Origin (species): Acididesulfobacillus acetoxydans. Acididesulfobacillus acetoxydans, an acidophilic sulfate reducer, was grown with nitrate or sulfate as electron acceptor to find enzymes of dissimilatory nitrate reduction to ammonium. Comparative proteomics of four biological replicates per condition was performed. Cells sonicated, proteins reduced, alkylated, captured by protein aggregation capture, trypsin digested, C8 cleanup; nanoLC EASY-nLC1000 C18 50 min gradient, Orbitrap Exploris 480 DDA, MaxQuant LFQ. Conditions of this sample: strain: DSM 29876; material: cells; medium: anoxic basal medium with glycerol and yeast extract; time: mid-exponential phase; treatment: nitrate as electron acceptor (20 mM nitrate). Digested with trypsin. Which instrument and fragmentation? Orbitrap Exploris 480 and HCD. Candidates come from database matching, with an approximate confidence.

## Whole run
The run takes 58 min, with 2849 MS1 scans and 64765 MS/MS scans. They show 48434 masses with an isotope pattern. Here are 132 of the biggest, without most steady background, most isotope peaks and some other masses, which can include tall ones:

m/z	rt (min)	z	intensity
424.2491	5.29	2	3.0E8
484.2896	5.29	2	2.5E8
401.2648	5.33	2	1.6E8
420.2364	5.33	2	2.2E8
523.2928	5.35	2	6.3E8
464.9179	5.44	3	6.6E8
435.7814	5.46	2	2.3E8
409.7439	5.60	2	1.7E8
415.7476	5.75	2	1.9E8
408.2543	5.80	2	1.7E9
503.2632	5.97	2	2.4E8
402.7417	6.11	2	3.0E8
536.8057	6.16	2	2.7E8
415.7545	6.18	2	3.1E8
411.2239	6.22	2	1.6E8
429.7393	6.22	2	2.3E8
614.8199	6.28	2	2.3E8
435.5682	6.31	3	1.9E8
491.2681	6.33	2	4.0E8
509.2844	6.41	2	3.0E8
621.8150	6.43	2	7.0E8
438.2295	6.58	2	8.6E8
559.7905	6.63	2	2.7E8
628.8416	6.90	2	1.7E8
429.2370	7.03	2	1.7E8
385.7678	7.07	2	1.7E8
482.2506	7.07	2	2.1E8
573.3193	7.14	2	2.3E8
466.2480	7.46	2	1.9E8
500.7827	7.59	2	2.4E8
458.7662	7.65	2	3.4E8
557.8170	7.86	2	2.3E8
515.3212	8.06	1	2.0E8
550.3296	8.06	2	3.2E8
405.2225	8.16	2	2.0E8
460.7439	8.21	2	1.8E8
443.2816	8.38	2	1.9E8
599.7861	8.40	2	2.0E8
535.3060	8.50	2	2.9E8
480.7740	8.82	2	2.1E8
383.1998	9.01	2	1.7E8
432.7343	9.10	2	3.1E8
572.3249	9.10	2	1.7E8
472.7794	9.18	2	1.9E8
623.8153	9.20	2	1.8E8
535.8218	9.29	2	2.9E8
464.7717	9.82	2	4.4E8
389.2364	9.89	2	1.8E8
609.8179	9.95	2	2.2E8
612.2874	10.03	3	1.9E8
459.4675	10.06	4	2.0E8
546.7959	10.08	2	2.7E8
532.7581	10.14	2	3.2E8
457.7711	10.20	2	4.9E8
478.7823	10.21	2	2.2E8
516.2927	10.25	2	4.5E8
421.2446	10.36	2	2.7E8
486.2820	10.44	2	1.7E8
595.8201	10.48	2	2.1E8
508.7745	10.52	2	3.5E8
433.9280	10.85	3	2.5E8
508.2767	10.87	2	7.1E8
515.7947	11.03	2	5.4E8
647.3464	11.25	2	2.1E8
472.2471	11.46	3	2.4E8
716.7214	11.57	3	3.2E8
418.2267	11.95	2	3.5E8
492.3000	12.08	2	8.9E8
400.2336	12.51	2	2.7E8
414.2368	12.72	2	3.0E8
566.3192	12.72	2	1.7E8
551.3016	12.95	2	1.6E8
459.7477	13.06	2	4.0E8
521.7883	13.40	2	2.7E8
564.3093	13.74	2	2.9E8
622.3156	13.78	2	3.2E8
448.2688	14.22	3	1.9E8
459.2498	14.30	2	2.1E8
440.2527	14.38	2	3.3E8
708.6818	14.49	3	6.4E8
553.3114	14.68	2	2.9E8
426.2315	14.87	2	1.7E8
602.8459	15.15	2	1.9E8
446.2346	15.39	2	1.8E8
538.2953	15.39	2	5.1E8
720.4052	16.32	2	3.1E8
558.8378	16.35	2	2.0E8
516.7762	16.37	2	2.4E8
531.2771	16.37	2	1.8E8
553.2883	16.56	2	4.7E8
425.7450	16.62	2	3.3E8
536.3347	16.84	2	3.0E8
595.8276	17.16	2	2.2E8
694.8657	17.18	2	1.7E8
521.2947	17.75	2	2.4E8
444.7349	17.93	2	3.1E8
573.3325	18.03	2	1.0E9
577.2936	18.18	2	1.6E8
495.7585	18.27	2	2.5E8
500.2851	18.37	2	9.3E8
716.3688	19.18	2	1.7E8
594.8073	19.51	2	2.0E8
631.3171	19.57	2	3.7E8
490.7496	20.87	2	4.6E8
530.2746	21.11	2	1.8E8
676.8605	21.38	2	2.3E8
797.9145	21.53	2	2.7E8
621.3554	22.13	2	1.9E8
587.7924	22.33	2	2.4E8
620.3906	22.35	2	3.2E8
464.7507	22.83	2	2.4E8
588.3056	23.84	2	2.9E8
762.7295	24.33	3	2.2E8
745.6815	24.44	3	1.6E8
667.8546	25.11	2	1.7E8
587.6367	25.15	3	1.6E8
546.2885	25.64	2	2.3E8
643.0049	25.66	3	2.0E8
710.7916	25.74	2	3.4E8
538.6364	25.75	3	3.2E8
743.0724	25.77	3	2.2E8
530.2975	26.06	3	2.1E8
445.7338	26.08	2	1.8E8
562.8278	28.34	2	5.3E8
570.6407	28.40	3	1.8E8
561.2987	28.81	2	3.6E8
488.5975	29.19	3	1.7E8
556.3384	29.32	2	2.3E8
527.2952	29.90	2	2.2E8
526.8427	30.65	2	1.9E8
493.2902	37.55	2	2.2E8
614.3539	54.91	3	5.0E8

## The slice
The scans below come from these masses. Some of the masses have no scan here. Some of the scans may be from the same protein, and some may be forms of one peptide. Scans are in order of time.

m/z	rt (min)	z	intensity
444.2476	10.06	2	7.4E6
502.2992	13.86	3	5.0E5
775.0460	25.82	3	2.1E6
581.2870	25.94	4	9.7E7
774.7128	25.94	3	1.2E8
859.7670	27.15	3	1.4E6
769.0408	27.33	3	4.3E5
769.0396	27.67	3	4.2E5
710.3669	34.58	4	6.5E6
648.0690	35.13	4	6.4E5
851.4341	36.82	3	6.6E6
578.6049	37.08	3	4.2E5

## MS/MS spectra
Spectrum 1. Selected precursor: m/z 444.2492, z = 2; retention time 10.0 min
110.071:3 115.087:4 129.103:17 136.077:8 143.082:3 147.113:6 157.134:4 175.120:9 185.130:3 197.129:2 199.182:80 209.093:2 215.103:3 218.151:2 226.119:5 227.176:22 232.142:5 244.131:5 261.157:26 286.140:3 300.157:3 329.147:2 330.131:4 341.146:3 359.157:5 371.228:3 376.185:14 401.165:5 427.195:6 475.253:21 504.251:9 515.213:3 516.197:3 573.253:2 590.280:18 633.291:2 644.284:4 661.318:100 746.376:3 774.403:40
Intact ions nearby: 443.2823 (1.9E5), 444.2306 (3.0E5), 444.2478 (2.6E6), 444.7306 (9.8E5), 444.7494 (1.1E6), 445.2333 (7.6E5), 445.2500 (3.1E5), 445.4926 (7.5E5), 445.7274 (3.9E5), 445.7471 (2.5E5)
Annotation: 147.113 -> y1; 261.157 -> y2; 376.185 -> y3; 475.253 -> y4; 590.280 -> y5; 661.318 -> y6; 774.403 -> y7; 227.176 -> b2; 129.103 -> y1-H2O; 244.131 -> y2-NH3; 359.157 -> y3-NH3; 573.253 -> y5-NH3; 199.182 -> a2; 157.134 -> int(LA-CO); 185.130 -> int(LA); 215.103 -> int(DV); 286.140 -> int(ADV); 300.157 -> int(LAD); 329.147 -> int(VDN); 330.131 -> int(DVD); 401.165 -> int(ADVD)
Best match: ILADVDNK
Conf.: high, 99%
Source protein: Aldehyde dehydrogenase B (DEACI_0771, A0A8S0WW96)

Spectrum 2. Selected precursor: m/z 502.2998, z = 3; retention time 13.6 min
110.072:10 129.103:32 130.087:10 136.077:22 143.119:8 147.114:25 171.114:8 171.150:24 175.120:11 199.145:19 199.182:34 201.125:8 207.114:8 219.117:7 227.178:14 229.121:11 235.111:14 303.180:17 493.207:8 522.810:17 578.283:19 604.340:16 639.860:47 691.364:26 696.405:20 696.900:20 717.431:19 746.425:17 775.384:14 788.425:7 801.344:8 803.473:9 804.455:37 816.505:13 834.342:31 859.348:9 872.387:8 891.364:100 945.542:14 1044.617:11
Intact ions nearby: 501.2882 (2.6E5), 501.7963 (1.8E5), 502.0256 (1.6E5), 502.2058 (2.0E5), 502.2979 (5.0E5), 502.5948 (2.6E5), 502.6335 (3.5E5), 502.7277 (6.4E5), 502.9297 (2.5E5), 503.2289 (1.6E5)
Annotation: 147.114 -> y1; 717.431 -> y7; 816.505 -> y8; 945.542 -> y9; 1044.617 -> y10; 522.810 -> y10^2; 604.340 -> y11^2; 639.860 -> y12^2; 696.405 -> y13^2; 227.178 -> b2; 129.103 -> y1-H2O; 130.087 -> y1-NH3; 201.125 -> y2-NH3; 199.182 -> a2; 136.077 -> imm Y; 696.900 -> y13^2 M+1
Best match: ILAYVEVGKKEGAK
Conf.: high, 99%
Source protein: Aldehyde dehydrogenase B (DEACI_0771, A0A8S0WW96)

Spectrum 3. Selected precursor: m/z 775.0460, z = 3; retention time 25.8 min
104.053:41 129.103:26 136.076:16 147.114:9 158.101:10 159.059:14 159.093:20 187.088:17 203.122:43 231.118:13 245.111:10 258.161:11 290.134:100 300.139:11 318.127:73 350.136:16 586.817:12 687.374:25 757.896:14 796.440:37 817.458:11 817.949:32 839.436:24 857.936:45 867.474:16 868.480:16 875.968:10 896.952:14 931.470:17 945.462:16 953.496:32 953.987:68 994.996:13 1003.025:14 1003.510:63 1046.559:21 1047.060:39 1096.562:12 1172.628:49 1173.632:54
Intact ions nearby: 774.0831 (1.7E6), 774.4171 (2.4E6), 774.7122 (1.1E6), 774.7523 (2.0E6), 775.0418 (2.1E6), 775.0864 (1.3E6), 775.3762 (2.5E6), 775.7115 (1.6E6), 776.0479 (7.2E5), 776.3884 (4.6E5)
Annotation: 147.114 -> y1; 796.440 -> y7; 867.474 -> y8; 1172.628 -> y11; 586.817 -> y11^2; 757.896 -> y14^2; 839.436 -> y15^2; 896.952 -> y16^2; 1003.510 -> y18^2; 318.127 -> b2; 129.103 -> y1-H2O; 945.462 -> y17-NH3^2; 994.996 -> y18-NH3^2; 290.134 -> a2; 104.053 -> imm M; 136.076 -> imm Y; 159.093 -> imm W; 868.480 -> y8 M+1; 1173.632 -> y11 M+1
Best match: MWVNDYN[Deamidated]NLPAHAPFGGYKK
Conf.: low, 50%
Also possible: MWVNDYNN[Deamidated]LPAHAPFGGYKK (low, 40%)
Same sequence; the site is what is uncertain.
Source protein: Aldehyde dehydrogenase B (DEACI_0771, A0A8S0WW96)

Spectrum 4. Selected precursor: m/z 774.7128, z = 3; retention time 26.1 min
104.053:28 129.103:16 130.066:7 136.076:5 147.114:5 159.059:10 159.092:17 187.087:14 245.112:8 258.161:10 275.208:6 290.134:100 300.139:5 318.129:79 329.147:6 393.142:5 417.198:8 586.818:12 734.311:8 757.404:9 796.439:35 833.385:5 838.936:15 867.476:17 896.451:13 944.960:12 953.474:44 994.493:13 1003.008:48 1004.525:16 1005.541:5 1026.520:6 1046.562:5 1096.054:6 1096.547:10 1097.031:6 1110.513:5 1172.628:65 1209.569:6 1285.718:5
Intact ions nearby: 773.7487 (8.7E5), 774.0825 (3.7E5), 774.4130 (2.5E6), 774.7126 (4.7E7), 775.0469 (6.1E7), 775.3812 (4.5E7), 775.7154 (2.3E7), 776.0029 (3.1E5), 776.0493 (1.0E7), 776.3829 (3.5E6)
Annotation: 147.114 -> y1; 275.208 -> y2; 796.439 -> y7; 867.476 -> y8; 1172.628 -> y11; 586.818 -> y11^2; 1285.718 -> y12; 757.404 -> y14^2; 838.936 -> y15^2; 896.451 -> y16^2; 953.474 -> y17^2; 1003.008 -> y18^2; 1096.054 -> y19^2; 318.129 -> b2; 417.198 -> b3; 129.103 -> y1-H2O; 944.960 -> y17-NH3^2; 994.493 -> y18-NH3^2; 290.134 -> a2; 329.147 -> int(VND); 393.142 -> int(NDY); 104.053 -> imm M; 136.076 -> imm Y; 159.092 -> imm W; 1096.547 -> y19^2 M+1
Best match: MWVNDYNNLPAHAPFGGYKK
Conf.: high, 99%
Source protein: Aldehyde dehydrogenase B (DEACI_0771, A0A8S0WW96)

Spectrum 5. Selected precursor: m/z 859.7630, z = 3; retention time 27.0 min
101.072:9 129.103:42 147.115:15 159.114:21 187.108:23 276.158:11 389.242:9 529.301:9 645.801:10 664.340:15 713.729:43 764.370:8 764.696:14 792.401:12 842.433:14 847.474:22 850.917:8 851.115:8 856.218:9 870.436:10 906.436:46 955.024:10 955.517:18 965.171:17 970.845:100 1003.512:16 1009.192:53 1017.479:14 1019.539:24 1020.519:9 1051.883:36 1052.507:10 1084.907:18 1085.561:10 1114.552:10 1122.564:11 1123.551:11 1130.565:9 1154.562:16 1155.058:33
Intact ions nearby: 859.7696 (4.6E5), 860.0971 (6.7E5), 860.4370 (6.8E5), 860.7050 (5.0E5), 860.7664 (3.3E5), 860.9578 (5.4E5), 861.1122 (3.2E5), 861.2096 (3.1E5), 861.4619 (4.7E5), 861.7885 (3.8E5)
Annotation: 147.115 -> y1; 276.158 -> y2; 389.242 -> y3; 664.340 -> y5; 792.401 -> y6; 906.436 -> y7; 1019.539 -> y8; 1154.562 -> y19^2; 1130.565 -> y9-NH3; 1122.564 -> y19-CH4SO^2; 129.103 -> a2; 101.072 -> imm Q; 1155.058 -> y19^2 M+1
Best match: VGLPWEKDTLM[Oxidation]GSQINQM[Oxidation]QLEK
Conf.: fairly high, 90%
Source protein: Aldehyde dehydrogenase B (DEACI_0771, A0A8S0WW96)

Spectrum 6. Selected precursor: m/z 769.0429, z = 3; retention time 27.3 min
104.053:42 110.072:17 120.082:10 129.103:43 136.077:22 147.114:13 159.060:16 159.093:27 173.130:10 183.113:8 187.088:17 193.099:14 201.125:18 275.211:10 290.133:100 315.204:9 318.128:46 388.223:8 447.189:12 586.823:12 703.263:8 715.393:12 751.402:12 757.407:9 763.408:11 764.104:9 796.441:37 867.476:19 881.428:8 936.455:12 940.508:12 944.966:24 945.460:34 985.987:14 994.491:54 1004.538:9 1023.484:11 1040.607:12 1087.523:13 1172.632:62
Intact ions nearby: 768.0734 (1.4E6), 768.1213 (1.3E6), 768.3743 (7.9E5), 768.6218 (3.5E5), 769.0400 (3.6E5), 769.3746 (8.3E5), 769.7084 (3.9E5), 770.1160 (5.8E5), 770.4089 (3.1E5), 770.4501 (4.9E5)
Compared with scan 4, this peptide measures about 17.01 Da lighter. Shared peaks include that scan's b2, y1, y2, y7, y8, y11, y11^2 and y14^2. Shifted by that mass, divided by the ion's charge: scan 4's y17^2 to 944.966, y18^2 to 994.491.
Annotation: 147.114 -> y1; 275.211 -> y2; 796.441 -> y7; 867.476 -> y8; 1004.538 -> y9; 1172.632 -> y11; 586.823 -> y11^2; 757.407 -> y14^2; 944.966 -> y17^2; 994.491 -> y18^2; 1087.523 -> y19^2; 318.128 -> b2; 129.103 -> y1-H2O; 936.455 -> y17-NH3^2; 985.987 -> y18-NH3^2; 290.133 -> a2; 104.053 -> imm M; 110.072 -> imm H; 120.082 -> imm F; 136.077 -> imm Y; 159.093 -> imm W; 945.460 -> y17^2 M+1
Best match: MWVN[Ammonia-loss]DYNNLPAHAPFGGYKK
Conf.: low, 50%
Also possible: MWVNDYN[Ammonia-loss]NLPAHAPFGGYKK (very low, 10%); MWVNDYNN[Ammonia-loss]LPAHAPFGGYKK (very low, 10%)
Same sequence; the site is what is uncertain.
Source protein: Aldehyde dehydrogenase B (DEACI_0771, A0A8S0WW96), if the peptide is right

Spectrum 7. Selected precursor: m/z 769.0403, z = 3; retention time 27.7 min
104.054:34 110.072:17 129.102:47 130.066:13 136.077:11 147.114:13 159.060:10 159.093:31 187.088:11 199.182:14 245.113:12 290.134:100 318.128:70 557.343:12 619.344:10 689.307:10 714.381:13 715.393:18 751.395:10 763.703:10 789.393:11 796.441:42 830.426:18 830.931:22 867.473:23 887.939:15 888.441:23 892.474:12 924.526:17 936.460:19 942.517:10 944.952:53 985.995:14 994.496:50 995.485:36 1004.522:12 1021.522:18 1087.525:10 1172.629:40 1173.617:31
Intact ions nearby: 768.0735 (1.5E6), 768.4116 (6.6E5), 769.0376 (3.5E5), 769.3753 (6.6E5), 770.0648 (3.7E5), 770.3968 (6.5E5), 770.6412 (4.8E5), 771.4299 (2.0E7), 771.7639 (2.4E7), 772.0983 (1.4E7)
Annotation: 147.114 -> y1; 796.441 -> y7; 867.473 -> y8; 1004.522 -> y9; 1172.629 -> y11; 830.426 -> y15^2; 887.939 -> y16^2; 944.952 -> y17^2; 994.496 -> y18^2; 1087.525 -> y19^2; 318.128 -> b2; 129.102 -> y1-H2O; 936.460 -> y17-NH3^2; 985.995 -> y18-NH3^2; 290.134 -> a2; 104.054 -> imm M; 110.072 -> imm H; 136.077 -> imm Y; 159.093 -> imm W; 830.931 -> y15^2 M+1; 888.441 -> y16^2 M+1
Best match: MWVNDYN[Ammonia-loss]NLPAHAPFGGYKK
Conf.: very low, 35%
Also possible: MWVNDYNN[Ammonia-loss]LPAHAPFGGYKK (very low, 35%)
Same sequence; the site is what is uncertain.
Source protein: Aldehyde dehydrogenase B (DEACI_0771, A0A8S0WW96), if the peptide is right

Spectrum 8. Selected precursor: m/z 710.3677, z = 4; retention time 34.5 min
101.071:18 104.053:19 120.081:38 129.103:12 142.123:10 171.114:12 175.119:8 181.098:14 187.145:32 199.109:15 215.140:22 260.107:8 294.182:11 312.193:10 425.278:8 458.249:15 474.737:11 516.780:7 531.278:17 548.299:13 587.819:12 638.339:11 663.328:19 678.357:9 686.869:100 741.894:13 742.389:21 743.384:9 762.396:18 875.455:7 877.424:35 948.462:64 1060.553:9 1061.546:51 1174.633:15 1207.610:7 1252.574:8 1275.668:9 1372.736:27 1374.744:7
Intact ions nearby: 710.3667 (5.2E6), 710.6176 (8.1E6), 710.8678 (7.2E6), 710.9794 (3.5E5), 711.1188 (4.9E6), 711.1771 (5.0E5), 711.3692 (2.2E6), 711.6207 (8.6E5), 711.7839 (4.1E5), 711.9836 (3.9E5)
Annotation: 175.119 -> y1; 548.299 -> y4; 663.328 -> y5; 762.396 -> y6; 877.424 -> y7; 948.462 -> y8; 474.737 -> y8^2; 1061.546 -> y9; 531.278 -> y9^2; 1174.633 -> y10; 587.819 -> y10^2; 1275.668 -> y11; 638.339 -> y11^2; 1372.736 -> y12; 686.869 -> y12^2; 458.249 -> y12^3; 215.140 -> b2; 1060.553 -> b10; 1207.610 -> b11; 678.357 -> y12-NH3^2; 741.894 -> y13-H2O^2; 742.389 -> y13-NH3^2; 187.145 -> a2; 171.114 -> int(GL); 181.098 -> int(PT-H2O); 199.109 -> int(PT); 260.107 -> int(MQ); 294.182 -> int(PTI-H2O); 312.193 -> int(PTI); 425.278 -> int(PTIL); 101.071 -> imm Q; 104.053 -> imm M; 120.081 -> imm F
Best match: LTNNGLDKGFFMQPTILADVDNKMR
Conf.: high, 99%
Source protein: Aldehyde dehydrogenase B (DEACI_0771, A0A8S0WW96)

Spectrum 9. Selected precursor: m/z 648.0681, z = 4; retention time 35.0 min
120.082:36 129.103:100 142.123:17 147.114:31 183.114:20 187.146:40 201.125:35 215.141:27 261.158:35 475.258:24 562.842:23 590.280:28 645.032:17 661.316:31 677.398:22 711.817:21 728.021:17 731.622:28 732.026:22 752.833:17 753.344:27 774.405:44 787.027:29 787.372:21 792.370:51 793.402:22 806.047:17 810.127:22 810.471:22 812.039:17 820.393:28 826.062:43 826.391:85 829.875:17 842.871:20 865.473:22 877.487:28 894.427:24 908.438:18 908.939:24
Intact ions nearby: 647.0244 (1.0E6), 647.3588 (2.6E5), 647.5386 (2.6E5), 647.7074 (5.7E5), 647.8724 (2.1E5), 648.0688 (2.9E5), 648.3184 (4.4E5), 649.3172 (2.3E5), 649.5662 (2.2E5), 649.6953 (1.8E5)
Annotation: 147.114 -> y1; 261.158 -> y2; 475.258 -> y4; 590.280 -> y5; 661.316 -> y6; 774.405 -> y7; 792.370 -> y21^3; 826.062 -> y22^3; 215.141 -> b2; 752.833 -> b13^2; 908.438 -> b16^2; 129.103 -> y1-H2O; 842.871 -> b15-H2O^2; 187.146 -> a2; 120.082 -> imm F; 826.391 -> y22^3 M+1; 908.939 -> b16^2 M+1
Best match: LTNNGLDKGFFMQPTILADVDNK, carrying a calcium ion in place of two protons (+37.947 Da) at an undetermined site
Conf.: low, 40%
Source protein: Aldehyde dehydrogenase B (DEACI_0771, A0A8S0WW96), if the peptide is right

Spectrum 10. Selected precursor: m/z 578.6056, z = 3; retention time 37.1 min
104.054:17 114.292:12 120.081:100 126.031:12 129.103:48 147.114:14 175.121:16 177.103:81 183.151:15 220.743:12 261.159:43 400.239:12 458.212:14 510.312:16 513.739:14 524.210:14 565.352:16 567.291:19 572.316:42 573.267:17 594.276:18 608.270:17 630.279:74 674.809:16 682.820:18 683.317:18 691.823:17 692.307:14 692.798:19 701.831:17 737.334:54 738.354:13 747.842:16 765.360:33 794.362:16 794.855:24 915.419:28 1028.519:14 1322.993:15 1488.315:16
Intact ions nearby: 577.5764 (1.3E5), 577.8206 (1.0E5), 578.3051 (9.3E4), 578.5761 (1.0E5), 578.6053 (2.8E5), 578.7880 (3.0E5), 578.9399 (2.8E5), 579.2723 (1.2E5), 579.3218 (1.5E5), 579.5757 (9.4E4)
Annotation: 147.114 -> y1; 261.159 -> y2; 691.823 -> y12^2; 765.360 -> y13^2; 129.103 -> y1-H2O; 682.820 -> y12-H2O^2; 683.317 -> y12-NH3^2; 177.103 -> a2; 458.212 -> int(MQPT); 104.054 -> imm M; 120.081 -> imm F
Best match: GFFMQPTILADVDNK with a calcium ion in place of two protons (+37.947 Da) (unlocalised)
Conf.: low, 40%
Source protein: Aldehyde dehydrogenase B (DEACI_0771, A0A8S0WW96), if the peptide is right

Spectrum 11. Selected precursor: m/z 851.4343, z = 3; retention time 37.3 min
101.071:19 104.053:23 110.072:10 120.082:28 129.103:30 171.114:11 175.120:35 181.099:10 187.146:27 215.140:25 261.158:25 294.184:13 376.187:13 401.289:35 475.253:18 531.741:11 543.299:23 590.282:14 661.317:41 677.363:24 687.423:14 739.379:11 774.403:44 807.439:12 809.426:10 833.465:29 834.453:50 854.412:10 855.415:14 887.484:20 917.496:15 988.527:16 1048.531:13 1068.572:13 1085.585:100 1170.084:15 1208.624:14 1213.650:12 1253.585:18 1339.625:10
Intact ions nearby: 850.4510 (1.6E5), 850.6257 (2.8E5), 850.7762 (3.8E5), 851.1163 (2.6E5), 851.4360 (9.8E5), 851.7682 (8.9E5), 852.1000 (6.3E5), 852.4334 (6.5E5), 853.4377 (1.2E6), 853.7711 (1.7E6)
Against scan 1, this peptide measures about 1664.80 Da heavier. Recurring here: scan 1's y2, y3, y4, y5, y6 and y7.
Annotation: 261.158 -> y2; 376.187 -> y3; 475.253 -> y4; 590.282 -> y5; 661.317 -> y6; 774.403 -> y7; 887.484 -> y8; 988.527 -> y9; 1085.585 -> y10; 543.299 -> y10^2; 1213.650 -> y11; 215.140 -> b2; 1339.625 -> b12; 129.103 -> y1-H2O; 1068.572 -> y10-NH3; 187.146 -> a2; 171.114 -> int(GL); 101.071 -> imm Q; 104.053 -> imm M; 120.082 -> imm F
Best match: LTNN[Deamidated]GLDKGFFMQPTILADVDNK
Conf.: medium, 80%
Also possible: LTN[Deamidated]NGLDKGFFMQPTILADVDNK (very low, 15%)
Same sequence; the site is what is uncertain.
Source protein: Aldehyde dehydrogenase B (DEACI_0771, A0A8S0WW96)

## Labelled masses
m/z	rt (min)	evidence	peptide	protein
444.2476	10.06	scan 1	ILADVDNK	Aldehyde dehydrogenase B (A0A8S0WW96)
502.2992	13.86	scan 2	ILAYVEVGKKEGAK	Aldehyde dehydrogenase B (A0A8S0WW96)
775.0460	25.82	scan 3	MWVNDYN[Deamidated]NLPAHAPFGGYKK (site uncertain)	Aldehyde dehydrogenase B (A0A8S0WW96)
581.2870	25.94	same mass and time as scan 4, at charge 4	MWVNDYNNLPAHAPFGGYKK	Aldehyde dehydrogenase B (A0A8S0WW96)
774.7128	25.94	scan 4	MWVNDYNNLPAHAPFGGYKK	Aldehyde dehydrogenase B (A0A8S0WW96)
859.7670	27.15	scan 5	VGLPWEKDTLM[Oxidation]GSQINQM[Oxidation]QLEK	Aldehyde dehydrogenase B (A0A8S0WW96)
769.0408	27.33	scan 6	MWVN[Ammonia-loss]DYNNLPAHAPFGGYKK (uncertain)	Aldehyde dehydrogenase B (A0A8S0WW96), if the peptide is right
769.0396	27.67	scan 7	MWVNDYN[Ammonia-loss]NLPAHAPFGGYKK (only a guess)	Aldehyde dehydrogenase B (A0A8S0WW96), if the peptide is right
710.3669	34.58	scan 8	LTNNGLDKGFFMQPTILADVDNKMR	Aldehyde dehydrogenase B (A0A8S0WW96)
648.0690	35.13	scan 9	LTNNGLDKGFFMQPTILADVDNK, carrying a calcium ion in place of two protons (+37.947 Da) at an undetermined site (only a guess)	Aldehyde dehydrogenase B (A0A8S0WW96), if the peptide is right
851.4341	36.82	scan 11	LTNN[Deamidated]GLDKGFFMQPTILADVDNK (site uncertain)	Aldehyde dehydrogenase B (A0A8S0WW96)
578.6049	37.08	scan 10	GFFMQPTILADVDNK and a calcium ion in place of two protons (+37.947 Da), position not fixed by the fragments (only a guess)	Aldehyde dehydrogenase B (A0A8S0WW96), if the peptide is right

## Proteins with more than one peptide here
- Scans 1, 2, 3, 4, 5, 8 and 11: 6 peptides of Aldehyde dehydrogenase B (DEACI_0771, A0A8S0WW96). These scans cover residues 315-350, 358-382 and 439-458 of its 491 residues. Scans 6, 7, 9 and 10 may belong here too.